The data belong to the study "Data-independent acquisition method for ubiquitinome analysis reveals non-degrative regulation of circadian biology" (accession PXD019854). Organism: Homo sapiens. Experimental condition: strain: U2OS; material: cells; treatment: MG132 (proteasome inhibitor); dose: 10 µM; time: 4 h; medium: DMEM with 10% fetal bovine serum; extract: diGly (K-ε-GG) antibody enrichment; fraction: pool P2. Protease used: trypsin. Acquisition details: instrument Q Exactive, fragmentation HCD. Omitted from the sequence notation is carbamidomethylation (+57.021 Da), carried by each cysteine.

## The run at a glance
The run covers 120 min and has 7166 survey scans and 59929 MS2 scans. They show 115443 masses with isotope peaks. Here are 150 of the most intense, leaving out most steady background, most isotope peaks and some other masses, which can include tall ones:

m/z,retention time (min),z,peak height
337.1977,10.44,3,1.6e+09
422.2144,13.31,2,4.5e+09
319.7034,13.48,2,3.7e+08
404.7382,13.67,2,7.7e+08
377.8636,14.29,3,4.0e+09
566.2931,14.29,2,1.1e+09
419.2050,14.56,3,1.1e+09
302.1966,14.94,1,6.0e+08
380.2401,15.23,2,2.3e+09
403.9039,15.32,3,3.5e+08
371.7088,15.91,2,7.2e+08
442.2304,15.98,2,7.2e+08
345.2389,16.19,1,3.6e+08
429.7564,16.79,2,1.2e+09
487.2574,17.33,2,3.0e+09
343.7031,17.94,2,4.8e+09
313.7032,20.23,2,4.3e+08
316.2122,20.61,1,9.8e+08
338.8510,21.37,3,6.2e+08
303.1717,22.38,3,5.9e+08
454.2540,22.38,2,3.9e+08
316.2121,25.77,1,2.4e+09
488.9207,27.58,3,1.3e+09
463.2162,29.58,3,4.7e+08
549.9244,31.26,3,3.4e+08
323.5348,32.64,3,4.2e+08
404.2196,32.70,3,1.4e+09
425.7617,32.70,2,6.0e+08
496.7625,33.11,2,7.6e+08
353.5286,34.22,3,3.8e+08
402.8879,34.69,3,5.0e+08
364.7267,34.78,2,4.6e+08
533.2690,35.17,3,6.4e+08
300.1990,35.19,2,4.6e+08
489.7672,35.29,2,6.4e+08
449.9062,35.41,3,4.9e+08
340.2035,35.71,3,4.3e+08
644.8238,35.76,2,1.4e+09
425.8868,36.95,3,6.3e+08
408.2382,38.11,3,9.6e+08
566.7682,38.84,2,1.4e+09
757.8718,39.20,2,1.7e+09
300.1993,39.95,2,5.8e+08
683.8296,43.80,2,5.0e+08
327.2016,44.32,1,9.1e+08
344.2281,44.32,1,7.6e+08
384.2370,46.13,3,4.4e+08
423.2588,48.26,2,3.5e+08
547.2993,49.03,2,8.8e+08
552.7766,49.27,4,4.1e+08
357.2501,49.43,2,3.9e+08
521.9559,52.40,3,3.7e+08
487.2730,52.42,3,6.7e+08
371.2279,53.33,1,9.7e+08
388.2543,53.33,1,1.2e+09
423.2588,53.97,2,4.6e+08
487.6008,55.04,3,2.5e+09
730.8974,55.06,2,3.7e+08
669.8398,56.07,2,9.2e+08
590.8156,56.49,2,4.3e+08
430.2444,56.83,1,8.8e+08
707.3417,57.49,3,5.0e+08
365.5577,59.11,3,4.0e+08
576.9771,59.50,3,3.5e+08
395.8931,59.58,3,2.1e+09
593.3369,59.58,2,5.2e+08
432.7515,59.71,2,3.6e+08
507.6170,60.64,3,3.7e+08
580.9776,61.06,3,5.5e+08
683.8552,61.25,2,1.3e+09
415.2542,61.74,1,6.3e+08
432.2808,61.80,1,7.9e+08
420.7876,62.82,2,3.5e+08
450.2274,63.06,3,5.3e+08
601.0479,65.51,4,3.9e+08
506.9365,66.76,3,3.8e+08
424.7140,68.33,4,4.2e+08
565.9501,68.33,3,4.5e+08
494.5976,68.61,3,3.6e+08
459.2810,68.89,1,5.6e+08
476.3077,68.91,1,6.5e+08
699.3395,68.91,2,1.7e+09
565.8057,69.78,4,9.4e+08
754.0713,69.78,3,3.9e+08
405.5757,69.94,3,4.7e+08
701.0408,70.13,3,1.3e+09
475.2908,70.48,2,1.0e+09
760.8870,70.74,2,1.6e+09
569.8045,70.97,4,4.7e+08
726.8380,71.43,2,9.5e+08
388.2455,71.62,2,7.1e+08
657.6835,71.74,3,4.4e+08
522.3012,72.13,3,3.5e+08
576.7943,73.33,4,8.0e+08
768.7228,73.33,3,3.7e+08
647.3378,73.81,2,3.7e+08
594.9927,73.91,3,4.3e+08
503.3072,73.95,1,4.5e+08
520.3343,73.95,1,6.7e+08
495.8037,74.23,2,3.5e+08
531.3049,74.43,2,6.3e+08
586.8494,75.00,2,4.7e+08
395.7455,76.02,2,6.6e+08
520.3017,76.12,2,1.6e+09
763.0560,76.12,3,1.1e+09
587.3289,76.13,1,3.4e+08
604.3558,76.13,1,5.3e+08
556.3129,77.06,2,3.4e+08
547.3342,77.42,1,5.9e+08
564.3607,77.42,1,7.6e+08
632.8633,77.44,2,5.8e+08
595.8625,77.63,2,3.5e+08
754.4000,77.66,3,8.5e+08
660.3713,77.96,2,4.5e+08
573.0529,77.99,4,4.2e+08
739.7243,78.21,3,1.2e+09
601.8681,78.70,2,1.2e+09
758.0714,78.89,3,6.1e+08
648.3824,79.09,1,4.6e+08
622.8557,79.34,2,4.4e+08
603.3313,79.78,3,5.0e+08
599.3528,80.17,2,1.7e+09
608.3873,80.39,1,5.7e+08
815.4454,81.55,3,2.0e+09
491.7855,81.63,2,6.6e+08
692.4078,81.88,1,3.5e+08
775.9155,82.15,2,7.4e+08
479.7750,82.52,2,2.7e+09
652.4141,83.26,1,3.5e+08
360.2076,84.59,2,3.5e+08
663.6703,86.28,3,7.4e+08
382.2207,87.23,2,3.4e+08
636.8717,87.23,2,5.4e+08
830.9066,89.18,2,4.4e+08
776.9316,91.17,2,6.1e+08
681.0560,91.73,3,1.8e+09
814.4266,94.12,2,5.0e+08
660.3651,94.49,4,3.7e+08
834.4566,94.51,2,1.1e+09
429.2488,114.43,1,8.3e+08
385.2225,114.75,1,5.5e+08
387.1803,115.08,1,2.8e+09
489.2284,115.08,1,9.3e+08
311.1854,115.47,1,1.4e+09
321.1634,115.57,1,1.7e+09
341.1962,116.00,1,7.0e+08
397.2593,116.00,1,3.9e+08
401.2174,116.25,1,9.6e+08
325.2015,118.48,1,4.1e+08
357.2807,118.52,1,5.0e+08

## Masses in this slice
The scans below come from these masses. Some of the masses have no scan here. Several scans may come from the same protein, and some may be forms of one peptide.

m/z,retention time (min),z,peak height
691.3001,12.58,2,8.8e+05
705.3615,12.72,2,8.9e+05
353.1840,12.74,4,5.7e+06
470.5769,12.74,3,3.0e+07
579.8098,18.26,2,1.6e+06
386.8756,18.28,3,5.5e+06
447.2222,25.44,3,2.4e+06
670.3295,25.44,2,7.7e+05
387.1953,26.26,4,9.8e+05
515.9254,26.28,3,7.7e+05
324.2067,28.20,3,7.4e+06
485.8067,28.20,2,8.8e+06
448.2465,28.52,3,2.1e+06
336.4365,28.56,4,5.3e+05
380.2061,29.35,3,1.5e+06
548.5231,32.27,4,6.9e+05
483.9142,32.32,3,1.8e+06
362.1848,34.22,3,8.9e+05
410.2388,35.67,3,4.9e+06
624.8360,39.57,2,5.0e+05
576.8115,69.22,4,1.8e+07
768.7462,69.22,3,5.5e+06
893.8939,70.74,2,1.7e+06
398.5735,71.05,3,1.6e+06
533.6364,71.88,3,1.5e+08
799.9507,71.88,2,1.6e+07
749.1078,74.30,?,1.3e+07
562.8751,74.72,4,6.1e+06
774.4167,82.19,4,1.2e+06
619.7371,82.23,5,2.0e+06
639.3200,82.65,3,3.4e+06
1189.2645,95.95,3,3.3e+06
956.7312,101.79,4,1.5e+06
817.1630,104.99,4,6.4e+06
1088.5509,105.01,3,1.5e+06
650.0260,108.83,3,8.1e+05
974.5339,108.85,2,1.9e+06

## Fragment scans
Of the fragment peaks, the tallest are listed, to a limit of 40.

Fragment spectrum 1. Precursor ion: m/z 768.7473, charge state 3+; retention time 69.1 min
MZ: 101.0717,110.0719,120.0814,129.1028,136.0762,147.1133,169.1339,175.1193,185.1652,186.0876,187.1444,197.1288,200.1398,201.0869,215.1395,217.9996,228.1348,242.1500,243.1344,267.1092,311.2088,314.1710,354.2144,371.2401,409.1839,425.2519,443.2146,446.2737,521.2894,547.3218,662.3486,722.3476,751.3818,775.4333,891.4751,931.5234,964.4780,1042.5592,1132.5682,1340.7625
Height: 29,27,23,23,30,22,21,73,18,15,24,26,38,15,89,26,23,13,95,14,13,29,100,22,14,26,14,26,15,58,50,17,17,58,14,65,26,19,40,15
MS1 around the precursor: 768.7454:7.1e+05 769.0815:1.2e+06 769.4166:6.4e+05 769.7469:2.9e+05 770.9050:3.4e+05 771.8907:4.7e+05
ID: LEAELAAHEPAIQGVLDTGK[+114.0429]K (confidence 0.99)
Assigned peaks:
| m/z | ion |
|---|---|
| 101.0717 | imm Q |
| 110.0719 | imm H |
| 129.1028 | y1-H2O+ |
| 147.1133 | y1+ |
| 186.0876 | int. QG |
| 201.0869 | int. EA |
| 215.1395 | a2+ |
| 242.1500 | int. IQ |
| 243.1344 | b2+ |
| 267.1092 | int. HE |
| 314.1710 | b3+ |
| 371.2401 | y2-H2O+ |
| 409.1839 | int. AAHE |
| 443.2146 | b4+ |
| 446.2737 | y3+ |
| 521.2894 | y9-H2O++ |
| 547.3218 | y4+ |
| 662.3486 | y5+ |
| 775.4333 | y6+ |
| 931.5234 | y8+ |
| 964.4780 | b9+ |
| 1042.5592 | y9-NH3+ |
| 1132.5682 | b11+ |
| 1340.7625 | y12+ |

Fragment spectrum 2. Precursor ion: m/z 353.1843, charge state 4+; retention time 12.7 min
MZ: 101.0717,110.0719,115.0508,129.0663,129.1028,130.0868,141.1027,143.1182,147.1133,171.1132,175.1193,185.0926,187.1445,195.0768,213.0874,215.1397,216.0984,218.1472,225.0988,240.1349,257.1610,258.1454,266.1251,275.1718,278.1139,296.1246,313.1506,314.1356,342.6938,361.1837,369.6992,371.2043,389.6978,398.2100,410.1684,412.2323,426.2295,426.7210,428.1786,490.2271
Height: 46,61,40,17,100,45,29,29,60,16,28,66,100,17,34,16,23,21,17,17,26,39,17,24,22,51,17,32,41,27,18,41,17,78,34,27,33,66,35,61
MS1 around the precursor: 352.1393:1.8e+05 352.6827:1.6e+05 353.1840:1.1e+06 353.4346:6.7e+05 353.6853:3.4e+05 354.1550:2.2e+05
ID: DPTNIQSK[+114.0429]HQK (confidence 0.99)
Assigned peaks:
| m/z | ion |
|---|---|
| 101.0717 | imm Q |
| 110.0719 | imm H |
| 129.1028 | y1-H2O+ |
| 130.0868 | y1-NH3+ |
| 147.1133 | y1+ |
| 185.0926 | a2+ |
| 195.0768 | b2-H2O+ |
| 213.0874 | b2+ |
| 216.0984 | int. TN |
| 257.1610 | y2-H2O+ |
| 258.1454 | y2-NH3+ |
| 266.1251 | int. HQ |
| 275.1718 | y2+ |
| 296.1246 | b3-H2O+ |
| 313.1506 | int. PTN |
| 314.1356 | b3+ |
| 371.2043 | y5++ |
| 410.1684 | b4-H2O+ |
| 412.2323 | y3+ |
| 426.2295 | y6-H2O++ |
| 426.7210 | y6-NH3++ |
| 428.1786 | b4+ |

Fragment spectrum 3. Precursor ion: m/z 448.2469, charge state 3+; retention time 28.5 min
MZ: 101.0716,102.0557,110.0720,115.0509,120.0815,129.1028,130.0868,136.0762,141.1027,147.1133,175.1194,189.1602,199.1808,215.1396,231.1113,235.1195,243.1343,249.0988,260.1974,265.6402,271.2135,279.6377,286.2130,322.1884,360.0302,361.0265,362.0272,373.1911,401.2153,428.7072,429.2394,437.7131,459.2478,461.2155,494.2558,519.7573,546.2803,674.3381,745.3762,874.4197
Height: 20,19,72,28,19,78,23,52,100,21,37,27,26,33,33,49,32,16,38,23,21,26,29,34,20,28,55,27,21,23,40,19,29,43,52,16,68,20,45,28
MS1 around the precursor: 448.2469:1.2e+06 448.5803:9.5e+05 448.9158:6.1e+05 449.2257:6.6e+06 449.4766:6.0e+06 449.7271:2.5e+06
ID: K[+114.0429]LLEAQSHFR (confidence 0.99)
Assigned peaks:
| m/z | ion |
|---|---|
| 101.0716 | imm Q |
| 102.0557 | imm E |
| 110.0720 | imm H |
| 120.0815 | imm F |
| 175.1194 | y1+ |
| 322.1884 | y2+ |
| 373.1911 | y6++ |
| 428.7072 | y7-H2O++ |
| 437.7131 | y7++ |
| 459.2478 | y3+ |
| 494.2558 | y8++ |
| 546.2803 | y4+ |
| 674.3381 | y5+ |
| 745.3762 | y6+ |
| 874.4197 | y7+ |

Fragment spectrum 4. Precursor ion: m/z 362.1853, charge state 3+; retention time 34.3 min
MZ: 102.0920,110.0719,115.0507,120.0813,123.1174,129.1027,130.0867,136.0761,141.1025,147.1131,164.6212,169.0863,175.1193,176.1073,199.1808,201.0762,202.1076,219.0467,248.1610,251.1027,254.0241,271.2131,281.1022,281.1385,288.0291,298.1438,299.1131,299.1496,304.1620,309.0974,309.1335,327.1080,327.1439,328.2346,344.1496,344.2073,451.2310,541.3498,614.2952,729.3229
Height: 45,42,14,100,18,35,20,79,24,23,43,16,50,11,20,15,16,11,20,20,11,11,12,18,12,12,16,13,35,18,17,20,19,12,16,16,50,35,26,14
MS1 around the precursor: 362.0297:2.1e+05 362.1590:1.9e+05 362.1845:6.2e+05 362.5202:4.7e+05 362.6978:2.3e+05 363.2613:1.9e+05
ID: K[+114.0429]IDYFER (confidence 0.99)
Assigned peaks:
| m/z | ion |
|---|---|
| 120.0813 | imm F |
| 136.0761 | imm Y |
| 175.1193 | y1+ |
| 304.1620 | y2+ |
| 328.2346 | a2+ |
| 451.2310 | y3+ |
| 614.2952 | y4+ |
| 729.3229 | y5+ |

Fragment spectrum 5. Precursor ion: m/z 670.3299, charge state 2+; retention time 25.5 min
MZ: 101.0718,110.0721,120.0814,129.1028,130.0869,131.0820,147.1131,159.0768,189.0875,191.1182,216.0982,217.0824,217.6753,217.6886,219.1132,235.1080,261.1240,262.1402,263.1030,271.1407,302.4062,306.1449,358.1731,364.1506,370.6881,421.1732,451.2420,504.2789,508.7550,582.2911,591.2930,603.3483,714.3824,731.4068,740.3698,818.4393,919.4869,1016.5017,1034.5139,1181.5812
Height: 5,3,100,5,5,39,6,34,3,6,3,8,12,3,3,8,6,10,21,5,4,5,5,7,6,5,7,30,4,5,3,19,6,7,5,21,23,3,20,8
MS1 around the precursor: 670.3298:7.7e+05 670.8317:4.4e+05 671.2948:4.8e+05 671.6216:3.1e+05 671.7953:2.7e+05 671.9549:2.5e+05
ID: SAFDTSQVK[+114.0429]DK (confidence 0.99)
Assigned peaks:
| m/z | ion |
|---|---|
| 101.0718 | imm Q |
| 120.0814 | imm F |
| 129.1028 | y1-H2O+ |
| 130.0869 | y1-NH3+ |
| 131.0820 | a2+ |
| 147.1131 | y1+ |
| 159.0768 | b2+ |
| 189.0875 | int. TS |
| 191.1182 | int. AF-CO |
| 216.0982 | int. SQ |
| 217.0824 | int. DT |
| 219.1132 | int. AF |
| 235.1080 | int. FD-CO |
| 262.1402 | y2+ |
| 263.1030 | int. FD |
| 306.1449 | b3+ |
| 358.1731 | int. K[+114.0429]D |
| 364.1506 | int. FDT |
| 421.1732 | b4+ |
| 451.2420 | y7-H2O++ |
| 504.2789 | y3+ |
| 508.7550 | y8-H2O++ |
| 582.2911 | y9-H2O++ |
| 591.2930 | y9++ |
| 603.3483 | y4+ |
| 714.3824 | y5-NH3+ |
| 731.4068 | y5+ |
| 818.4393 | y6+ |
| 919.4869 | y7+ |
| 1016.5017 | y8-H2O+ |
| 1034.5139 | y8+ |
| 1181.5812 | y9+ |

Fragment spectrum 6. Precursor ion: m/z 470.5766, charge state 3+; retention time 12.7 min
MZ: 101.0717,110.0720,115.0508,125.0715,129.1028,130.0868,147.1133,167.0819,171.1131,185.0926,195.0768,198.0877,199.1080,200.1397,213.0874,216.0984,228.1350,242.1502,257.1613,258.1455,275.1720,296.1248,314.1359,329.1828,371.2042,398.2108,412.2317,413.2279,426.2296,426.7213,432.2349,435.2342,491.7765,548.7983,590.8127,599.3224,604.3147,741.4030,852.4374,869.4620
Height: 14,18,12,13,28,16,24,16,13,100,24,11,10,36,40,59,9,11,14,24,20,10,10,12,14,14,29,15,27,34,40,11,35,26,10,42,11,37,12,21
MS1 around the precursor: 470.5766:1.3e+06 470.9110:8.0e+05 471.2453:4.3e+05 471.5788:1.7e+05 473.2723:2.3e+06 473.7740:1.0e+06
The same neutral mass as scan 2, at another charge and at about the same time. The peaks in common include scan 2's b2+, b3+, y1+, y2+, y3+ and y5++.
ID: DPTNIQSK[+114.0429]HQK (confidence 0.99)
Assigned peaks:
| m/z | ion |
|---|---|
| 101.0717 | imm Q |
| 110.0720 | imm H |
| 129.1028 | y1-H2O+ |
| 130.0868 | y1-NH3+ |
| 147.1133 | y1+ |
| 171.1131 | int. PT-CO |
| 185.0926 | a2+ |
| 195.0768 | b2-H2O+ |
| 198.0877 | int. TN-H2O |
| 199.1080 | int. PT |
| 200.1397 | int. NI-CO |
| 213.0874 | b2+ |
| 216.0984 | int. TN |
| 228.1350 | int. NI |
| 242.1502 | int. IQ |
| 257.1613 | y2-H2O+ |
| 258.1455 | y2-NH3+ |
| 275.1720 | y2+ |
| 296.1248 | b3-H2O+ |
| 314.1359 | b3+ |
| 329.1828 | int. TNI |
| 371.2042 | y5++ |
| 412.2317 | y3+ |
| 426.2296 | y6-H2O++ |
| 426.7213 | y6-NH3++ |
| 432.2349 | y10+++ |
| 435.2342 | y6++ |
| 491.7765 | y7++ |
| 548.7983 | y8++ |
| 590.8127 | y9-NH3++ |
| 599.3224 | y9++ |
| 741.4030 | y5+ |
| 852.4374 | y6-NH3+ |
| 869.4620 | y6+ |

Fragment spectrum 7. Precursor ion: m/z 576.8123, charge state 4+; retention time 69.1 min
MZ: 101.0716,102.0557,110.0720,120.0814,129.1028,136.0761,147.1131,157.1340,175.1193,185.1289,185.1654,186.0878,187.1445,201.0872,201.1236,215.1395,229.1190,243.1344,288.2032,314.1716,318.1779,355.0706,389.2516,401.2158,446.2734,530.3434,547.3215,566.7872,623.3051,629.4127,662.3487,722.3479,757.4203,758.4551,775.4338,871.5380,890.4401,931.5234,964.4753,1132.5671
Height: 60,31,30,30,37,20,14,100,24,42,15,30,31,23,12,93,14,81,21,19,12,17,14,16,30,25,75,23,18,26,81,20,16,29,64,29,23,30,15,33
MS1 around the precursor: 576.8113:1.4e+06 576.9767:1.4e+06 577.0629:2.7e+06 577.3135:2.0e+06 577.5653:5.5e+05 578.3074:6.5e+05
The same neutral mass as scan 1, in a different charge state and at about the same time. Shared peaks include that scan's b9+, b11+, y1+, y3+, y4+, y5+, y6+ and y8+.
ID: LEAELAAHEPAIQGVLDTGK[+114.0429]K (confidence 0.99)
Assigned peaks:
| m/z | ion |
|---|---|
| 101.0716 | imm Q |
| 102.0557 | imm E |
| 110.0720 | imm H |
| 129.1028 | y1-H2O+ |
| 147.1131 | y1+ |
| 157.1340 | int. LA-CO |
| 185.1289 | int. LA |
| 186.0878 | int. QG |
| 201.0872 | int. EA |
| 201.1236 | int. LD-CO |
| 215.1395 | a2+ |
| 229.1190 | int. LD |
| 243.1344 | b2+ |
| 314.1716 | b3+ |
| 389.2516 | y2+ |
| 401.2158 | int. TGK[+114.0429] |
| 446.2734 | y3+ |
| 547.3215 | y4+ |
| 566.7872 | b11++ |
| 662.3487 | y5+ |
| 757.4203 | y6-H2O+ |
| 775.4338 | y6+ |
| 931.5234 | y8+ |
| 964.4753 | b9+ |
| 1132.5671 | b11+ |

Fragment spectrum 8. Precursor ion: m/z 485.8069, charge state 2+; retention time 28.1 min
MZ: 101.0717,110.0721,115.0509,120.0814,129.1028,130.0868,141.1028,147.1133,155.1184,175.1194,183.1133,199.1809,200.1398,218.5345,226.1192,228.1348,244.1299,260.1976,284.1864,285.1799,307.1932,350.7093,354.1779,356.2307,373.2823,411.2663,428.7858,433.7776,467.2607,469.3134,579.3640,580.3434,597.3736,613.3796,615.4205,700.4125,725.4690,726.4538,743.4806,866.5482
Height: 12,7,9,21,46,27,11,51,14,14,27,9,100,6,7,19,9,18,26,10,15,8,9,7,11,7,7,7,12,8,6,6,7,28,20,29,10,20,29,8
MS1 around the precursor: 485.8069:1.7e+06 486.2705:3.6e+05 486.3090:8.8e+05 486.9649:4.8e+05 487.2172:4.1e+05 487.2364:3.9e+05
ID: NLQK[+114.0429]IIK (confidence 0.99)
Assigned peaks:
| m/z | ion |
|---|---|
| 101.0717 | imm Q |
| 129.1028 | y1-H2O+ |
| 130.0868 | y1-NH3+ |
| 147.1133 | y1+ |
| 200.1398 | a2+ |
| 228.1348 | b2+ |
| 260.1976 | y2+ |
| 356.2307 | int. K[+114.0429]I |
| 373.2823 | y3+ |
| 428.7858 | y6++ |
| 469.3134 | int. K[+114.0429]II |
| 597.3736 | int. LQK[+114.0429]I |
| 615.4205 | y4+ |
| 726.4538 | y5-NH3+ |
| 743.4806 | y5+ |

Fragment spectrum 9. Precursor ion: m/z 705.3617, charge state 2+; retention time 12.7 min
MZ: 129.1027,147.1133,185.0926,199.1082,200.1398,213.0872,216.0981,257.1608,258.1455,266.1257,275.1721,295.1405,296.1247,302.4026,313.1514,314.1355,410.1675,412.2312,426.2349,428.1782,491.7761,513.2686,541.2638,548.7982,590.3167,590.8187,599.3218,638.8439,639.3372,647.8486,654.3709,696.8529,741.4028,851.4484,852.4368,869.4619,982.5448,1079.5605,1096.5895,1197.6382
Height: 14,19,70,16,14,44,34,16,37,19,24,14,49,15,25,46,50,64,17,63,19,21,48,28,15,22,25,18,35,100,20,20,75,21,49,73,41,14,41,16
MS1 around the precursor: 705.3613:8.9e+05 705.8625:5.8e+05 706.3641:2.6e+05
The same neutral mass as scan 2, in a different charge state and at about the same time. Shared peaks include that scan's b2+, b3+, b4+, y1+, y2+ and y3+.
ID: DPTNIQSK[+114.0429]HQK (confidence 0.99)
Assigned peaks:
| m/z | ion |
|---|---|
| 129.1027 | y1-H2O+ |
| 147.1133 | y1+ |
| 185.0926 | a2+ |
| 199.1082 | int. PT |
| 213.0872 | b2+ |
| 216.0981 | int. TN |
| 257.1608 | y2-H2O+ |
| 258.1455 | y2-NH3+ |
| 266.1257 | int. HQ |
| 275.1721 | y2+ |
| 295.1405 | int. PTN-H2O |
| 296.1247 | b3-H2O+ |
| 313.1514 | int. PTN |
| 314.1355 | b3+ |
| 410.1675 | b4-H2O+ |
| 412.2312 | y3+ |
| 426.2349 | int. PTNI |
| 428.1782 | b4+ |
| 491.7761 | y7++ |
| 513.2686 | a5+ |
| 541.2638 | b5+ |
| 548.7982 | y8++ |
| 590.3167 | y9-H2O++ |
| 599.3218 | y9++ |
| 638.8439 | y10-H2O++ |
| 639.3372 | y10-NH3++ |
| 647.8486 | y10++ |
| 654.3709 | y4+ |
| 696.8529 | p-NH3++ |
| 741.4028 | y5+ |
| 851.4484 | y6-H2O+ |
| 852.4368 | y6-NH3+ |
| 869.4619 | y6+ |
| 982.5448 | y7+ |
| 1079.5605 | y8-NH3+ |
| 1096.5895 | y8+ |
| 1197.6382 | y9+ |

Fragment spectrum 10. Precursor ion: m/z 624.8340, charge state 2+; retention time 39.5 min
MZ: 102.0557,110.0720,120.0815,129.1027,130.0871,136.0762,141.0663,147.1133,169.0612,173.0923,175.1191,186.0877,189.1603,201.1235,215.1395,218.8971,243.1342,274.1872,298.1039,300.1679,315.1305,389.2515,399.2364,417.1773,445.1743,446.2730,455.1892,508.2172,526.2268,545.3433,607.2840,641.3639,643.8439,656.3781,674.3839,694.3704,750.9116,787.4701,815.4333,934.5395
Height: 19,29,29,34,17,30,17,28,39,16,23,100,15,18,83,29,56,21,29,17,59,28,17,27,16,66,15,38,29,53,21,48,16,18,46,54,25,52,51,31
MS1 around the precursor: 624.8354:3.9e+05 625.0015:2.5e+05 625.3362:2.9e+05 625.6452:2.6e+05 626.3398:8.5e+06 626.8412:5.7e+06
ID: ANEFLEVGK[+114.0429]K (confidence 0.99)
Assigned peaks:
| m/z | ion |
|---|---|
| 102.0557 | imm E |
| 120.0815 | imm F |
| 129.1027 | y1-H2O+ |
| 130.0871 | y1-NH3+ |
| 147.1133 | y1+ |
| 169.0612 | b2-NH3+ |
| 186.0877 | b2+ |
| 215.1395 | int. LE-CO |
| 243.1342 | int. LE |
| 298.1039 | b3-NH3+ |
| 300.1679 | int. GK[+114.0429] |
| 315.1305 | b3+ |
| 389.2515 | y2+ |
| 399.2364 | int. VGK[+114.0429] |
| 445.1743 | b4-NH3+ |
| 446.2730 | y3+ |
| 545.3433 | y4+ |
| 656.3781 | y5-H2O+ |
| 674.3839 | y5+ |
| 787.4701 | y6+ |
| 934.5395 | y7+ |

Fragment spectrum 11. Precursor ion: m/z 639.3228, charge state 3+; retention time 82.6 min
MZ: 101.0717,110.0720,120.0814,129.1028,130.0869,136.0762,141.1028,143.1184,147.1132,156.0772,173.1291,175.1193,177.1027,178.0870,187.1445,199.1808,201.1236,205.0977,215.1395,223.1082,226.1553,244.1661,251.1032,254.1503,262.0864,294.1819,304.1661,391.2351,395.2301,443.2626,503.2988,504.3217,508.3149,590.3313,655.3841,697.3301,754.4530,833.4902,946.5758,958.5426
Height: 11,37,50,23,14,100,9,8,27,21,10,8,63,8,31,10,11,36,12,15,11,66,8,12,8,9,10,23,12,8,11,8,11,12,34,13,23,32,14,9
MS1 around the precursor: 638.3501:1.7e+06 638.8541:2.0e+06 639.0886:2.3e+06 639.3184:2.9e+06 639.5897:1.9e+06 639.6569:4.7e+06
ID: YSNM[+15.9949]EESLLSK[+114.0429]LFPK (confidence 0.99)
Assigned peaks:
| m/z | ion |
|---|---|
| 120.0814 | imm F |
| 129.1028 | y1-H2O+ |
| 130.0869 | y1-NH3+ |
| 136.0762 | imm Y |
| 147.1132 | y1+ |
| 173.1291 | int. SL-CO |
| 201.1236 | int. SL |
| 223.1082 | a2+ |
| 226.1553 | y2-H2O+ |
| 244.1661 | y2+ |
| 251.1032 | b2+ |
| 262.0864 | int. NM[+15.9949] |
| 391.2351 | y3+ |
| 443.2626 | int. LSK[+114.0429] |
| 503.2988 | int. K[+114.0429]LF |
| 504.3217 | y4+ |
| 590.3313 | int. SK[+114.0429]LF |
| 833.4902 | y6+ |
| 946.5758 | y7+ |

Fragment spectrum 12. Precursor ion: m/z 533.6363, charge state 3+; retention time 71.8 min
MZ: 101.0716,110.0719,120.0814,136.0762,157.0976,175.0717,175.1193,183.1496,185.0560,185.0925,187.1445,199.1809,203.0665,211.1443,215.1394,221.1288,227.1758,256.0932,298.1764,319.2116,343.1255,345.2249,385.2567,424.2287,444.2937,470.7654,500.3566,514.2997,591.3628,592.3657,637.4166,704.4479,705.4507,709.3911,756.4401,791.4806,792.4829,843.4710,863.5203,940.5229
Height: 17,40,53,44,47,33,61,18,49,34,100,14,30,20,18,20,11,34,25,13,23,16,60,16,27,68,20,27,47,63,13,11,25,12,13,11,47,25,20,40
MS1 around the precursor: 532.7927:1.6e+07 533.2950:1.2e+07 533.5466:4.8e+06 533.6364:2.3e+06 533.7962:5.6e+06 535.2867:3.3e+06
ID: SPLLTFPSK[+114.0429]EPLR (confidence 0.99)
Assigned peaks:
| m/z | ion |
|---|---|
| 120.0814 | imm F |
| 157.0976 | a2+ |
| 175.1193 | y1+ |
| 185.0925 | b2+ |
| 298.1764 | b3+ |
| 385.2567 | y3+ |
| 470.7654 | y7++ |
| 514.2997 | y4+ |
| 843.4710 | b8+ |
| 940.5229 | y7+ |

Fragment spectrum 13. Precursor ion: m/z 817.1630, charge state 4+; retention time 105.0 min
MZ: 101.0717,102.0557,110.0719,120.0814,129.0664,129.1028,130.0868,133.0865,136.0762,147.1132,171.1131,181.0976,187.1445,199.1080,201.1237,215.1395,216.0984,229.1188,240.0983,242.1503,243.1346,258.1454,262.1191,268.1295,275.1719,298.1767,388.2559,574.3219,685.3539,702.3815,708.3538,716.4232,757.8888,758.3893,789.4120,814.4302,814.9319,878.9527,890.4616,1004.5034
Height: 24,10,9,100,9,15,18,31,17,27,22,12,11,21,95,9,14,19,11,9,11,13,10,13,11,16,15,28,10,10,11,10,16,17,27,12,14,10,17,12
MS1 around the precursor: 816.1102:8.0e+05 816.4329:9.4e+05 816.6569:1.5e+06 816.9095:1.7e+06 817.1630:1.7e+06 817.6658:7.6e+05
ID: DLPTSFVK[+114.0429]EIHDFVLEQFNTSQGELQK as its M+2 isotope (confidence 0.90)
Assigned peaks:
| m/z | ion |
|---|---|
| 101.0717 | imm Q |
| 102.0557 | imm E |
| 110.0719 | imm H |
| 120.0814 | imm F |
| 129.1028 | y1-H2O+ |
| 130.0868 | y1-NH3+ |
| 147.1132 | y1+ |
| 171.1131 | int. PT-CO |
| 181.0976 | int. PT-H2O |
| 199.1080 | int. PT |
| 201.1237 | a2+ |
| 215.1395 | int. EI-CO |
| 216.0984 | int. NT |
| 229.1188 | b2+ |
| 242.1503 | int. LQ |
| 243.1346 | int. EI |
| 258.1454 | y2-NH3+ |
| 262.1191 | int. FN |
| 275.1719 | y2+ |
| 298.1767 | a3+ |
| 388.2559 | y3+ |
| 574.3219 | y5+ |
| 685.3539 | y6-NH3+ |
| 702.3815 | y6+ |
| 789.4120 | y7+ |
| 890.4616 | y8+ |
| 1004.5034 | y9+ |

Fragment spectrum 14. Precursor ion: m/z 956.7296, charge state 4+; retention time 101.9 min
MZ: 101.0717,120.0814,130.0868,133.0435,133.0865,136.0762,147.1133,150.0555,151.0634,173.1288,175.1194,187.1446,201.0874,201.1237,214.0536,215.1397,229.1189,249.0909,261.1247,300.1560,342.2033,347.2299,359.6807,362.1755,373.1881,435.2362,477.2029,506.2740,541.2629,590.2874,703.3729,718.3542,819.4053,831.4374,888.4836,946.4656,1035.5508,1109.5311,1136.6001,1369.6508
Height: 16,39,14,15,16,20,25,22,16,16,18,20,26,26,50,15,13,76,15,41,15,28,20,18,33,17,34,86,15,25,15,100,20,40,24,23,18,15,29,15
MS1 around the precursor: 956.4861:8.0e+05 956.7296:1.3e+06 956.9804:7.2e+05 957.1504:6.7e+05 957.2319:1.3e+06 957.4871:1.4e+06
ID: TM[+15.9949]LDILQTLSLSLSADIHK[+114.0429]DQPYYDIPDAPYR as its M+1 isotope (confidence 0.90)
Assigned peaks:
| m/z | ion |
|---|---|
| 101.0717 | imm Q |
| 136.0762 | imm Y |
| 173.1288 | int. LS-CO |
| 175.1194 | y1+ |
| 187.1446 | int. TL-CO |
| 201.1237 | int. LS |
| 215.1397 | int. TL |
| 229.1189 | int. LD |
| 249.0909 | b2+ |
| 261.1247 | int. PY |
| 300.1560 | int. ADI |
| 342.2033 | int. LDI |
| 359.6807 | y6++ |
| 362.1755 | b3+ |
| 435.2362 | y3+ |
| 477.2029 | b4+ |
| 506.2740 | y4+ |
| 590.2874 | b5+ |
| 703.3729 | b6+ |
| 718.3542 | y6+ |
| 831.4374 | b7+ |
| 946.4656 | y8+ |
| 1109.5311 | y9+ |
| 1369.6508 | y11+ |

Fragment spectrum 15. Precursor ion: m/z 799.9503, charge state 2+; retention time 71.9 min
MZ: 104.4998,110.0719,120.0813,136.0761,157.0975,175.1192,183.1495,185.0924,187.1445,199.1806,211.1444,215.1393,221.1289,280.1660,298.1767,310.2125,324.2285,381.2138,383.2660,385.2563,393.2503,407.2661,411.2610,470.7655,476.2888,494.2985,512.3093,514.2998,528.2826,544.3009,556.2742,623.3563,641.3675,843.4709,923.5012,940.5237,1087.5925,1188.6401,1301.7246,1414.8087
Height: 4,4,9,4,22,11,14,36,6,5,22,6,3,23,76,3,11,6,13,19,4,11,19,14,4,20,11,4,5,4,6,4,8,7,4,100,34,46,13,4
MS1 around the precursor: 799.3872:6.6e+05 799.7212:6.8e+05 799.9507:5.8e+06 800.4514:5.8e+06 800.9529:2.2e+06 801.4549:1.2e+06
Same neutral mass as scan 12, at another charge and at about the same time. Recurring here: that scan's b2+, b3+, b8+, y1+, y3+, y4+, y7+ and y7++.
ID: SPLLTFPSK[+114.0429]EPLR (confidence 0.99)
Assigned peaks:
| m/z | ion |
|---|---|
| 120.0813 | imm F |
| 157.0975 | a2+ |
| 175.1192 | y1+ |
| 183.1495 | int. PL-CO |
| 185.0924 | b2+ |
| 187.1445 | int. LT-CO |
| 211.1444 | int. PL |
| 215.1393 | int. LT |
| 280.1660 | b3-H2O+ |
| 298.1767 | b3+ |
| 324.2285 | int. PLL |
| 383.2660 | a4+ |
| 385.2563 | y3+ |
| 393.2503 | b4-H2O+ |
| 411.2610 | b4+ |
| 470.7655 | y7++ |
| 494.2985 | b5-H2O+ |
| 512.3093 | b5+ |
| 514.2998 | y4+ |
| 544.3009 | y8++ |
| 556.2742 | int. PSK[+114.0429]E |
| 641.3675 | b6-H2O+ |
| 843.4709 | b8+ |
| 923.5012 | y7-NH3+ |
| 940.5237 | y7+ |
| 1087.5925 | y8+ |
| 1188.6401 | y9+ |
| 1301.7246 | y10+ |
| 1414.8087 | y11+ |

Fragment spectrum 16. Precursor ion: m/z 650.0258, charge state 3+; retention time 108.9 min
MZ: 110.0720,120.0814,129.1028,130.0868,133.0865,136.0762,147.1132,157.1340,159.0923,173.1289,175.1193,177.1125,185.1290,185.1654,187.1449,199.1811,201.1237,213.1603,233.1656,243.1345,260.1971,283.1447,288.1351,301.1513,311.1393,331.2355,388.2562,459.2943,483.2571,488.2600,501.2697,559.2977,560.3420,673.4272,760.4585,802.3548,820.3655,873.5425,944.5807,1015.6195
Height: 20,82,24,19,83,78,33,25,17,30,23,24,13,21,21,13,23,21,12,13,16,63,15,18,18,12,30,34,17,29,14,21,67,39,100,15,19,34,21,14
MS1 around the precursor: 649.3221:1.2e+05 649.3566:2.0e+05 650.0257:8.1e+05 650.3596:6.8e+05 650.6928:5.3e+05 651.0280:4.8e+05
ID: YFGTFFGLAAISLTAGAIK (confidence 0.99)
Assigned peaks:
| m/z | ion |
|---|---|
| 120.0814 | imm F |
| 129.1028 | y1-H2O+ |
| 130.0868 | y1-NH3+ |
| 136.0762 | imm Y |
| 147.1132 | y1+ |
| 157.1340 | int. LA-CO |
| 173.1289 | int. IS-CO |
| 185.1290 | int. LA |
| 201.1237 | int. IS |
| 260.1971 | y2+ |
| 283.1447 | a2+ |
| 301.1513 | int. TAGA |
| 311.1393 | b2+ |
| 331.2355 | y3+ |
| 388.2562 | y4+ |
| 459.2943 | y5+ |
| 560.3420 | y6+ |
| 673.4272 | y7+ |
| 760.4585 | y8+ |
| 802.3548 | b7-H2O+ |
| 820.3655 | b7+ |
| 873.5425 | y9+ |
| 944.5807 | y10+ |
| 1015.6195 | y11+ |

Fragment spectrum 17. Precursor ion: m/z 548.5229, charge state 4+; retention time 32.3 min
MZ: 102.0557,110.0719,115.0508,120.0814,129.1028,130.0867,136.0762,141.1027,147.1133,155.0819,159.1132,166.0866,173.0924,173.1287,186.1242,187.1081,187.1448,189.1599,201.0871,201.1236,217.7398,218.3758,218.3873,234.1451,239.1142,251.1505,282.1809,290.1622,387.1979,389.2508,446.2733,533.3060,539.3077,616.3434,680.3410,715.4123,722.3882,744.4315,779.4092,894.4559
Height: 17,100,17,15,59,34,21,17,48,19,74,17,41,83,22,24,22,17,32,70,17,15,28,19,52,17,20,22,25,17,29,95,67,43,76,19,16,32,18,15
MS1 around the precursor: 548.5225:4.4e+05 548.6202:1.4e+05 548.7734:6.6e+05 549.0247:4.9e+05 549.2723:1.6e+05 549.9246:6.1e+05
ID: ISVTNEHSESTLNVM[+15.9949]SGK[+114.0429]K (confidence 0.90)
Assigned peaks:
| m/z | ion |
|---|---|
| 102.0557 | imm E |
| 110.0719 | imm H |
| 129.1028 | y1-H2O+ |
| 130.0867 | y1-NH3+ |
| 147.1133 | y1+ |
| 159.1132 | int. SV-CO |
| 173.1287 | a2+ |
| 187.1081 | int. SV |
| 201.1236 | b2+ |
| 282.1809 | b3-H2O+ |
| 387.1979 | int. SGK[+114.0429] |
| 389.2508 | y2+ |
| 446.2733 | y3+ |
| 533.3060 | y4+ |
| 616.3434 | y5-CH4SO+ |
| 680.3410 | y5+ |
| 715.4123 | y6-CH4SO+ |
| 779.4092 | y6+ |

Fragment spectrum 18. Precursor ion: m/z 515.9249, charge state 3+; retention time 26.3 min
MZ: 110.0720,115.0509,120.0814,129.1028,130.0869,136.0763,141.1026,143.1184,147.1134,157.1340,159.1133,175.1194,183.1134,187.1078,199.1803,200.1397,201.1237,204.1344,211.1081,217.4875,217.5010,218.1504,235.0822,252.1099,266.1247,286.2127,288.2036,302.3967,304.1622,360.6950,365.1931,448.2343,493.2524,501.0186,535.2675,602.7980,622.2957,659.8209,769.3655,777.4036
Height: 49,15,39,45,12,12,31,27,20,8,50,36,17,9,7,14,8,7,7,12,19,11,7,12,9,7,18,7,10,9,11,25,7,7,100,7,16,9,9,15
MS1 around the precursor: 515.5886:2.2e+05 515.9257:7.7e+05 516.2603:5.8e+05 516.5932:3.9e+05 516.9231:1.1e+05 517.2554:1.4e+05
ID: LNHQEFK[+114.0429]SCLR (confidence 0.99)
Assigned peaks:
| m/z | ion |
|---|---|
| 110.0720 | imm H |
| 120.0814 | imm F |
| 175.1194 | y1+ |
| 200.1397 | a2+ |
| 211.1081 | b2-NH3+ |
| 252.1099 | int. NH |
| 266.1247 | int. HQ |
| 288.2036 | y2+ |
| 365.1931 | b3+ |
| 448.2343 | y3+ |
| 493.2524 | b4+ |
| 535.2675 | y4+ |
| 622.2957 | b5+ |
| 659.8209 | y9++ |
| 769.3655 | b6+ |
| 777.4036 | y5+ |

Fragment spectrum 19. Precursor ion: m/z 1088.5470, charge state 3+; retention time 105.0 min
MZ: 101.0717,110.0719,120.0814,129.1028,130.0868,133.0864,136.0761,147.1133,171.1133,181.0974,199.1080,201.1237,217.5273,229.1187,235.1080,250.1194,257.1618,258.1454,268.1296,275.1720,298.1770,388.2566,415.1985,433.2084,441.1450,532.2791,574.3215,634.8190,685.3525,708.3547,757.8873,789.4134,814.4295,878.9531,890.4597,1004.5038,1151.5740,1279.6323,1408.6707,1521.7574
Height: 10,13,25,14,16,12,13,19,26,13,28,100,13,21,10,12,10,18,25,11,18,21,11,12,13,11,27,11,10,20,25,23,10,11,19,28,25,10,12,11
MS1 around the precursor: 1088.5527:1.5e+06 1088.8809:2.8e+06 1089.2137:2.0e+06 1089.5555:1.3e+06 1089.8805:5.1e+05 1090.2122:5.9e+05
ID: DLPTSFVK[+114.0429]EIHDFVLEQFNTSQGELQK (confidence 0.90)
Assigned peaks:
| m/z | ion |
|---|---|
| 101.0717 | imm Q |
| 110.0719 | imm H |
| 120.0814 | imm F |
| 129.1028 | y1-H2O+ |
| 130.0868 | y1-NH3+ |
| 147.1133 | y1+ |
| 171.1133 | int. PT-CO |
| 181.0974 | int. PT-H2O |
| 199.1080 | int. PT |
| 201.1237 | a2+ |
| 229.1187 | b2+ |
| 235.1080 | int. SF |
| 257.1618 | y2-H2O+ |
| 258.1454 | y2-NH3+ |
| 275.1720 | y2+ |
| 298.1770 | a3+ |
| 388.2566 | y3+ |
| 433.2084 | int. PTSF |
| 532.2791 | int. PTSFV |
| 574.3215 | y5+ |
| 685.3525 | y6-NH3+ |
| 789.4134 | y7+ |
| 890.4597 | y8+ |
| 1004.5038 | y9+ |
| 1151.5740 | y10+ |
| 1279.6323 | y11+ |
| 1408.6707 | y12+ |
| 1521.7574 | y13+ |

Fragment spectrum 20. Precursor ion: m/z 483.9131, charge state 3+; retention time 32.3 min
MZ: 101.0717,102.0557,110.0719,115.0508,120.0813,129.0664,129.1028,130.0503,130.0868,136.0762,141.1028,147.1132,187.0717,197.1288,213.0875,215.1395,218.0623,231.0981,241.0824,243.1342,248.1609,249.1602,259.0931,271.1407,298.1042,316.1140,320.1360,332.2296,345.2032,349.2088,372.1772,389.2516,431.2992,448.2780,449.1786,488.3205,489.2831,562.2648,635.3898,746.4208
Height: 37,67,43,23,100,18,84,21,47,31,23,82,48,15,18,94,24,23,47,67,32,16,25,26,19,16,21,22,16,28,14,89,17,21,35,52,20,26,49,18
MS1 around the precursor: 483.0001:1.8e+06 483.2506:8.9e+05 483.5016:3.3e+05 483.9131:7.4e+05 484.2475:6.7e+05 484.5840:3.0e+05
ID: LEEEGEQFVK[+114.0429]K (confidence 0.99)
Assigned peaks:
| m/z | ion |
|---|---|
| 101.0717 | imm Q |
| 102.0557 | imm E |
| 120.0813 | imm F |
| 129.1028 | y1-H2O+ |
| 130.0868 | y1-NH3+ |
| 147.1132 | y1+ |
| 187.0717 | int. EG |
| 215.1395 | a2+ |
| 231.0981 | int. EE-CO |
| 241.0824 | int. EE-H2O |
| 243.1342 | b2+ |
| 259.0931 | int. EE |
| 298.1042 | int. EEG-H2O |
| 316.1140 | int. EEG |
| 372.1772 | b3+ |
| 389.2516 | y2+ |
| 488.3205 | y3+ |
| 489.2831 | int. FVK[+114.0429] |
| 635.3898 | y4+ |
| 746.4208 | y5-NH3+ |

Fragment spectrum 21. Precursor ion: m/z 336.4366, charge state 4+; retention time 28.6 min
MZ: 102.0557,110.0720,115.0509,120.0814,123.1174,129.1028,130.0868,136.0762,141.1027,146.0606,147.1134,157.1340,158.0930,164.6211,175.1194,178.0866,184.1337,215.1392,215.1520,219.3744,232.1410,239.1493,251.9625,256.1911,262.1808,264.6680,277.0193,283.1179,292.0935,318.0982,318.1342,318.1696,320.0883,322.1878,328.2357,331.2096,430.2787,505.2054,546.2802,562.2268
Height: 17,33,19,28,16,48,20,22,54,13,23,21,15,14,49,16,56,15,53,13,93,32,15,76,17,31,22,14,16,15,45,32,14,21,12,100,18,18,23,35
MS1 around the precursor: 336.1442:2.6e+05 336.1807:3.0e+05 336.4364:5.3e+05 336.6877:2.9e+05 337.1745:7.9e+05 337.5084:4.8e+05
Same neutral mass as scan 3, at another charge and at about the same time. Recurring here: scan 3's y1+, y2+ and y4+.
ID: K[+114.0429]LLEAQSHFR (confidence 0.90)
Assigned peaks:
| m/z | ion |
|---|---|
| 102.0557 | imm E |
| 110.0720 | imm H |
| 120.0814 | imm F |
| 158.0930 | y1-NH3+ |
| 175.1194 | y1+ |
| 215.1520 | a1+ |
| 322.1878 | y2+ |
| 328.2357 | a2+ |
| 546.2802 | y4+ |

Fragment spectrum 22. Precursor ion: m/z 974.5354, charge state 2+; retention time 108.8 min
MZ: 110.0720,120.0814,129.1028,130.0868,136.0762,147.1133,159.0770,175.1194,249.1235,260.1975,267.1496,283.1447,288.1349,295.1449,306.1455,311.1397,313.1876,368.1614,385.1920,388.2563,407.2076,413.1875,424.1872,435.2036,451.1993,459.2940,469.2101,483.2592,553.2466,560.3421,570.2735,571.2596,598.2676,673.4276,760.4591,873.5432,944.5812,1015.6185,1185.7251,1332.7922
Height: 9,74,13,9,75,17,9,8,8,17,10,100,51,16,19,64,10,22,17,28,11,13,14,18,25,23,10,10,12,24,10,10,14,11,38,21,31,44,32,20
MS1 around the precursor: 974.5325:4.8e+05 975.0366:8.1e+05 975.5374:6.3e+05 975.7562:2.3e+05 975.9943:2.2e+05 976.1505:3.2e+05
Same neutral mass as scan 16, at another charge and at about the same time. Recurring here: scan 16's y4+, y5+, y6+, y7+, y8+, y9+, y10+ and y11+.
ID: YFGTFFGLAAISLTAGAIK (confidence 0.99)
Assigned peaks:
| m/z | ion |
|---|---|
| 120.0814 | imm F |
| 129.1028 | y1-H2O+ |
| 130.0868 | y1-NH3+ |
| 136.0762 | imm Y |
| 147.1133 | y1+ |
| 159.0770 | int. GT |
| 249.1235 | int. TF |
| 260.1975 | y2+ |
| 267.1496 | int. FF-CO |
| 283.1447 | a2+ |
| 288.1349 | int. FGT-H2O |
| 295.1449 | int. FF |
| 306.1455 | int. FGT |
| 311.1397 | b2+ |
| 313.1876 | int. GLAA |
| 368.1614 | b3+ |
| 388.2563 | y4+ |
| 451.1993 | b4-H2O+ |
| 459.2940 | y5+ |
| 469.2101 | b4+ |
| 560.3421 | y6+ |
| 598.2676 | b5-H2O+ |
| 673.4276 | y7+ |
| 760.4591 | y8+ |
| 873.5432 | y9+ |
| 944.5812 | y10+ |
| 1015.6185 | y11+ |
| 1185.7251 | y13+ |
| 1332.7922 | y14+ |

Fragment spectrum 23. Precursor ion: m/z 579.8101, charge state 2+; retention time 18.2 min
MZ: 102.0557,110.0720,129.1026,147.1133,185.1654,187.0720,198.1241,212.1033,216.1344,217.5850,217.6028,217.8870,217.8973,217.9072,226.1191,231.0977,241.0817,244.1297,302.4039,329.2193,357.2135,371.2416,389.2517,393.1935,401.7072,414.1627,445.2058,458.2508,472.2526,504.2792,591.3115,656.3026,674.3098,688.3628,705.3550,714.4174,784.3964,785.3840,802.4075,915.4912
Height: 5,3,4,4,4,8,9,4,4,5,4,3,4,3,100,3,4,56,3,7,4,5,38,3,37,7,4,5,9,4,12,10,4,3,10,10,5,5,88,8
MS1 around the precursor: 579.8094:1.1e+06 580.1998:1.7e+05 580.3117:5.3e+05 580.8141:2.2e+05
ID: GSVLPNSDK[+114.0429]K (confidence 0.99)
Assigned peaks:
| m/z | ion |
|---|---|
| 129.1026 | y1-H2O+ |
| 147.1133 | y1+ |
| 212.1033 | int. PN |
| 216.1344 | a3+ |
| 226.1191 | b3-H2O+ |
| 244.1297 | b3+ |
| 329.2193 | a4+ |
| 357.2135 | b4+ |
| 371.2416 | y2-H2O+ |
| 389.2517 | y2+ |
| 393.1935 | y6-NH3++ |
| 401.7072 | y6++ |
| 414.1627 | int. PNSD |
| 445.2058 | int. SDK[+114.0429] |
| 458.2508 | y7++ |
| 504.2792 | y3+ |
| 591.3115 | y4+ |
| 656.3026 | int. PNSDK[+114.0429] |
| 705.3550 | y5+ |
| 784.3964 | y6-H2O+ |
| 785.3840 | y6-NH3+ |
| 802.4075 | y6+ |
| 915.4912 | y7+ |

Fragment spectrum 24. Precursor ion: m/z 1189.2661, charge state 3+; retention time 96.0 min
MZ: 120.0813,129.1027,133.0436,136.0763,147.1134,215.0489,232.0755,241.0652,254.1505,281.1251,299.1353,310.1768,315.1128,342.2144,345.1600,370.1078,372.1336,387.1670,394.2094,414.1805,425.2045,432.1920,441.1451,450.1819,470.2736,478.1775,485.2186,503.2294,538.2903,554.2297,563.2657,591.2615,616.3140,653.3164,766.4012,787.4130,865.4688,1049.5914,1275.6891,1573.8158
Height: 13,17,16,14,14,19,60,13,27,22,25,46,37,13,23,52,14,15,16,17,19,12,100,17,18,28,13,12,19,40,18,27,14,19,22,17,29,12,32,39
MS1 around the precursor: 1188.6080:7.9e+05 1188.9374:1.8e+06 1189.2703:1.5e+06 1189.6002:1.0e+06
ID: ACLSALSEVK[+114.0429]VQPGCYLPSNPEAIVLDIDYK as its M+2 isotope (confidence 0.98)
Assigned peaks:
| m/z | ion |
|---|---|
| 129.1027 | y1-H2O+ |
| 133.0436 | imm C(cam) |
| 136.0763 | imm Y |
| 147.1134 | y1+ |
| 232.0755 | b2+ |
| 281.1251 | int. PSN-H2O |
| 299.1353 | int. PSN |
| 310.1768 | y2+ |
| 315.1128 | int. PGC |
| 342.2144 | int. VK[+114.0429] |
| 345.1600 | b3+ |
| 414.1805 | b4-H2O+ |
| 425.2045 | y3+ |
| 432.1920 | b4+ |
| 470.2736 | int. K[+114.0429]VQ |
| 478.1775 | int. PGCY |
| 485.2186 | b5-H2O+ |
| 503.2294 | b5+ |
| 538.2903 | y4+ |
| 591.2615 | int. PGCYL |
| 616.3140 | b6+ |
| 653.3164 | y5+ |
| 766.4012 | y6+ |
| 787.4130 | y14++ |
| 865.4688 | y7+ |
| 1049.5914 | y9+ |
| 1275.6891 | y11+ |
| 1573.8158 | y14+ |

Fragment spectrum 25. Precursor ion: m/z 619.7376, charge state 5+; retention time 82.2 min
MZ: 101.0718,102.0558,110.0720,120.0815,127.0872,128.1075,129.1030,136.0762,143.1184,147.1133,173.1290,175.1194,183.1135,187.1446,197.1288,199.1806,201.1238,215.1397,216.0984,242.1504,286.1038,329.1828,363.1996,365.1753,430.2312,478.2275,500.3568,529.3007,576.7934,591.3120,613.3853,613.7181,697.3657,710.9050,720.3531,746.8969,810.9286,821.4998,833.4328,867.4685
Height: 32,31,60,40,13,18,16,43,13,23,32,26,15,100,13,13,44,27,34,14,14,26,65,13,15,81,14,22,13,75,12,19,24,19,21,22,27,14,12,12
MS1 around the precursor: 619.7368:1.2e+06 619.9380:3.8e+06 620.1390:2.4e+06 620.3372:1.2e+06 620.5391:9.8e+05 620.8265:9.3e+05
ID: VTSQLIPLCHHVALSHIQVQLELDSTR (confidence 0.90)
Assigned peaks:
| m/z | ion |
|---|---|
| 101.0718 | imm Q |
| 102.0558 | imm E |
| 110.0720 | imm H |
| 173.1290 | a2+ |
| 175.1194 | y1+ |
| 183.1135 | b2-H2O+ |
| 201.1238 | b2+ |
| 216.0984 | int. SQ |
| 242.1504 | int. QL |
| 329.1828 | int. SQL |
| 363.1996 | y3+ |
| 430.2312 | int. TSQL |
| 478.2275 | y4+ |
| 529.3007 | b5+ |
| 591.3120 | y5+ |
| 720.3531 | y6+ |
| 833.4328 | y7+ |

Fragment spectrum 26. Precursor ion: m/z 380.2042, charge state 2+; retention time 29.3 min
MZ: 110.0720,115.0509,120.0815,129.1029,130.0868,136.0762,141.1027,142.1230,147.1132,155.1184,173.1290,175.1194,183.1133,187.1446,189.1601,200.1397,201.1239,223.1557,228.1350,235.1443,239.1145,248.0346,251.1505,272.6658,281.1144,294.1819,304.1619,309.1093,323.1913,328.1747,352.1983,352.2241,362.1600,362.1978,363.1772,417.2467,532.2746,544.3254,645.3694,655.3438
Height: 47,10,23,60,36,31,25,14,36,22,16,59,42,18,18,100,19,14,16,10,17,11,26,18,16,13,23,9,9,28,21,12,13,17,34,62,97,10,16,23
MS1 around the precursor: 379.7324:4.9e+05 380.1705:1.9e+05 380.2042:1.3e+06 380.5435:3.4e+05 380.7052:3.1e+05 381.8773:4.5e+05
ID: NLDVGNK (confidence 0.70)
Assigned peaks:
| m/z | ion |
|---|---|
| 129.1029 | y1-H2O+ |
| 130.0868 | y1-NH3+ |
| 147.1132 | y1+ |
| 200.1397 | a2+ |
| 228.1350 | b2+ |
| 417.2467 | y4+ |
| 532.2746 | y5+ |

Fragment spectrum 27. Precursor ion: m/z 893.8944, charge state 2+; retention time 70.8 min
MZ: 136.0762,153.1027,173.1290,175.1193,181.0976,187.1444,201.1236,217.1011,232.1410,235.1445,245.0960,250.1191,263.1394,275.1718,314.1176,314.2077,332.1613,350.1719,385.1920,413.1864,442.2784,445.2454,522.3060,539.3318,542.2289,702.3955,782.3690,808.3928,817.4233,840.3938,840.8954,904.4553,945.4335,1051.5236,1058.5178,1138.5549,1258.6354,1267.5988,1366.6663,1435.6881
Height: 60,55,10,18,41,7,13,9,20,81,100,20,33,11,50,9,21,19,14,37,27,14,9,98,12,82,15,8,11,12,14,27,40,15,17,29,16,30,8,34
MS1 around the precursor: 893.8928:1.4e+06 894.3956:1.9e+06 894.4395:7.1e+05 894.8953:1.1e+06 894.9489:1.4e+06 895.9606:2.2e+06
ID: no reliable match

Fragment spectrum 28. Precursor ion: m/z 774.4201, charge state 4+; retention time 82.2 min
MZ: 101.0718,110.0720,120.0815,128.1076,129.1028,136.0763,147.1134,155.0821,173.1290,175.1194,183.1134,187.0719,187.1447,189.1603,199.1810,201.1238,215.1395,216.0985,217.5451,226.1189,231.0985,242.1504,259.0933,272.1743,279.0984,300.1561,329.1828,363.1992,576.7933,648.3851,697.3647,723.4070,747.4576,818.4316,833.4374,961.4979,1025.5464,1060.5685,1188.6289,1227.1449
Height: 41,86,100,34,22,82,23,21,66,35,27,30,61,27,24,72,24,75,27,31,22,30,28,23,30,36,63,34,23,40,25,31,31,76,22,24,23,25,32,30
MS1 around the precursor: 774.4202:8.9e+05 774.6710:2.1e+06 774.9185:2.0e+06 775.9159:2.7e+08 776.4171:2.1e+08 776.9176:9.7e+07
Same neutral mass as scan 25, in a different charge state and at about the same time. Recurring here: that scan's b2+, y1+, y3+ and y7+.
ID: VTSQLIPLCHHVALSHIQVQLELDSTR (confidence 0.90)
Assigned peaks:
| m/z | ion |
|---|---|
| 101.0718 | imm Q |
| 110.0720 | imm H |
| 173.1290 | a2+ |
| 175.1194 | y1+ |
| 183.1134 | b2-H2O+ |
| 201.1238 | b2+ |
| 329.1828 | int. SQL |
| 363.1992 | y3+ |
| 818.4316 | y21+++ |
| 833.4374 | y7+ |
| 961.4979 | y8+ |
| 1060.5685 | y9+ |
| 1188.6289 | y10+ |
| 1227.1449 | y21++ |

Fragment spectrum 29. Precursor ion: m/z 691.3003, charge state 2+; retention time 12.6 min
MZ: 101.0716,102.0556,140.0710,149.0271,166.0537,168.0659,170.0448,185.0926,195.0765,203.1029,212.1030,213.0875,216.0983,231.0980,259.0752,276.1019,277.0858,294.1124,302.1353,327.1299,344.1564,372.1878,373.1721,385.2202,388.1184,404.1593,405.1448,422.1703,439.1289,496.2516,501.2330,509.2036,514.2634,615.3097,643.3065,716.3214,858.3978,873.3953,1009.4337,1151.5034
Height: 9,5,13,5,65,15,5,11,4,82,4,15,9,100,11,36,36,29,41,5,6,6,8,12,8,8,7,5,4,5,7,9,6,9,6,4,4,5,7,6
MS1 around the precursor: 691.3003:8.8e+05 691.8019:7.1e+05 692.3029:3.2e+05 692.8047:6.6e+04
ID: TEAAK[+114.0429]EESQQM[+15.9949] (confidence 0.99)
Assigned peaks:
| m/z | ion |
|---|---|
| 101.0716 | imm Q |
| 102.0556 | imm E |
| 166.0537 | y1+ |
| 203.1029 | a2+ |
| 213.0875 | b2-H2O+ |
| 216.0983 | int. SQ |
| 231.0980 | b2+ |
| 276.1019 | y2-H2O+ |
| 277.0858 | y2-NH3+ |
| 294.1124 | y2+ |
| 302.1353 | b3+ |
| 344.1564 | int. SQQ |
| 372.1878 | int. K[+114.0429]E |
| 373.1721 | b4+ |
| 385.2202 | int. AAK[+114.0429] |
| 404.1593 | y3-H2O+ |
| 405.1448 | y3-NH3+ |
| 422.1703 | y3+ |
| 501.2330 | int. K[+114.0429]EE |
| 509.2036 | y4+ |
| 514.2634 | int. EAAK[+114.0429] |
| 615.3097 | b5+ |
| 873.3953 | b7+ |
| 1009.4337 | y7+ |
| 1151.5034 | y9+ |

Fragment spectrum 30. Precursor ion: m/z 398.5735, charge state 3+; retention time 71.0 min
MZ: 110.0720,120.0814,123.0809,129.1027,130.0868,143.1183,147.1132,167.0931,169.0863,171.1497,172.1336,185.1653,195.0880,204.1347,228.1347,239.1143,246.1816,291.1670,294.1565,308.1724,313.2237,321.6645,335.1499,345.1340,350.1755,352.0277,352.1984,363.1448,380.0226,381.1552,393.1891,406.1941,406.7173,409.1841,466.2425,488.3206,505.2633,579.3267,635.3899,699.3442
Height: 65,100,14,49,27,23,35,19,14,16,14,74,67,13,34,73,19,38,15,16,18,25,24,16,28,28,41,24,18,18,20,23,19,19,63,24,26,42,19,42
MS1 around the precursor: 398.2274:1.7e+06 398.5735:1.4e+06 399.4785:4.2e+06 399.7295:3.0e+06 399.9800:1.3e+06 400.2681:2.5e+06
ID: IGGIFAFK[+114.0429]VK (confidence 0.99)
Assigned peaks:
| m/z | ion |
|---|---|
| 120.0814 | imm F |
| 129.1027 | y1-H2O+ |
| 130.0868 | y1-NH3+ |
| 143.1183 | a2+ |
| 147.1132 | y1+ |
| 228.1347 | b3+ |
| 246.1816 | y2+ |
| 488.3206 | y3+ |
| 635.3899 | y4+ |

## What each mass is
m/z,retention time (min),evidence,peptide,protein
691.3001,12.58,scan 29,TEAAK[+114.0429]EESQQM[+15.9949],EIF3A
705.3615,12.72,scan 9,DPTNIQSK[+114.0429]HQK,SPTAN1
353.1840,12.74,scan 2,DPTNIQSK[+114.0429]HQK,SPTAN1
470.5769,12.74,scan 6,DPTNIQSK[+114.0429]HQK,SPTAN1
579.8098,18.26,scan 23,GSVLPNSDK[+114.0429]K,SCP2
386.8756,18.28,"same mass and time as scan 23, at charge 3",GSVLPNSDK[+114.0429]K,SCP2
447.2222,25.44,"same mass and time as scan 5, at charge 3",SAFDTSQVK[+114.0429]DK,SPTAN1
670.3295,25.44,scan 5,SAFDTSQVK[+114.0429]DK,SPTAN1
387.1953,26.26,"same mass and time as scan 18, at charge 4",LNHQEFK[+114.0429]SCLR,SPTAN1
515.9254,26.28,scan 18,LNHQEFK[+114.0429]SCLR,SPTAN1
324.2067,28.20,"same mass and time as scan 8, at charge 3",NLQK[+114.0429]IIK,SPTAN1 (or a close relative)
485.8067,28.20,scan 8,NLQK[+114.0429]IIK,SPTAN1 (or a close relative)
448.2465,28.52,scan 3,K[+114.0429]LLEAQSHFR,SPTAN1
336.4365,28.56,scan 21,K[+114.0429]LLEAQSHFR,SPTAN1
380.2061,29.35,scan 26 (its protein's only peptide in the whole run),NLDVGNK (uncertain),"SULF1, if the peptide is right (rests on one peptide)"
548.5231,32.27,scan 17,ISVTNEHSESTLNVM[+15.9949]SGK[+114.0429]K,PI4KA
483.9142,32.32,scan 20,LEEEGEQFVK[+114.0429]K,SCP2
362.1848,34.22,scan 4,K[+114.0429]IDYFER,EIF3A
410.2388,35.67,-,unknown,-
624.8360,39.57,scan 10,ANEFLEVGK[+114.0429]K,EIF3A
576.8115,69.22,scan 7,LEAELAAHEPAIQGVLDTGK[+114.0429]K,SPTAN1
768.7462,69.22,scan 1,LEAELAAHEPAIQGVLDTGK[+114.0429]K,SPTAN1
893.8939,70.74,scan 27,unknown,-
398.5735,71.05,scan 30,IGGIFAFK[+114.0429]VK,SCP2
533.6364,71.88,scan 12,SPLLTFPSK[+114.0429]EPLR,PI4KA
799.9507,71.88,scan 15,SPLLTFPSK[+114.0429]EPLR,PI4KA
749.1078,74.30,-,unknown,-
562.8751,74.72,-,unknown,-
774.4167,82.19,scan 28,VTSQLIPLCHHVALSHIQVQLELDSTR,MOCS1
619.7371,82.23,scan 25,VTSQLIPLCHHVALSHIQVQLELDSTR,MOCS1
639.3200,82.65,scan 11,YSNM[+15.9949]EESLLSK[+114.0429]LFPK,PI4KA
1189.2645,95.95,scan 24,ACLSALSEVK[+114.0429]VQPGCYLPSNPEAIVLDIDYK as its M+2 isotope,PI4KA
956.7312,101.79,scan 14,TM[+15.9949]LDILQTLSLSLSADIHK[+114.0429]DQPYYDIPDAPYR as its M+1 isotope,PI4KA
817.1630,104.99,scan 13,DLPTSFVK[+114.0429]EIHDFVLEQFNTSQGELQK as its M+2 isotope,PI4KA
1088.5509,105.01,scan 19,DLPTSFVK[+114.0429]EIHDFVLEQFNTSQGELQK,PI4KA
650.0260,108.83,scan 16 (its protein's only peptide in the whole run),YFGTFFGLAAISLTAGAIK,PLGRKT (rests on one peptide)
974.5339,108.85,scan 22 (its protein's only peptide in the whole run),YFGTFFGLAAISLTAGAIK,PLGRKT (rests on one peptide)

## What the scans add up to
- Scans 1, 2, 3, 5, 6, 7, 8, 9, 18 and 21: 6 peptides of Spectrin alpha chain, non-erythrocytic 1 (SPTAN1, Q13813). These scans cover residues 1581-1591, 1728-1738, 1809-1829, 2078-2087, 2181-2187 and 2343-2353 of its 2472 residues. 1 of the peptides could also come from a close relative.
- Scans 4, 10 and 29: 3 peptides of Eukaryotic translation initiation factor 3 subunit A (EIF3A, Q14152). These scans cover residues 15-24, 101-111 and 694-700 of its 1382 residues.
- Scans 11, 12, 13, 14, 15, 17, 19 and 24: 6 peptides of Phosphatidylinositol 4-kinase alpha (PI4KA, P42356). These scans cover residues 197-211, 390-416, 538-556, 830-842, 1009-1040 and 1760-1790 of its 2102 residues.
- Scans 20, 23 and 30: 3 peptides of Sterol carrier protein 2 (SCP2, P22307). These scans cover residues 444-464 and 483-492 of its 547 residues.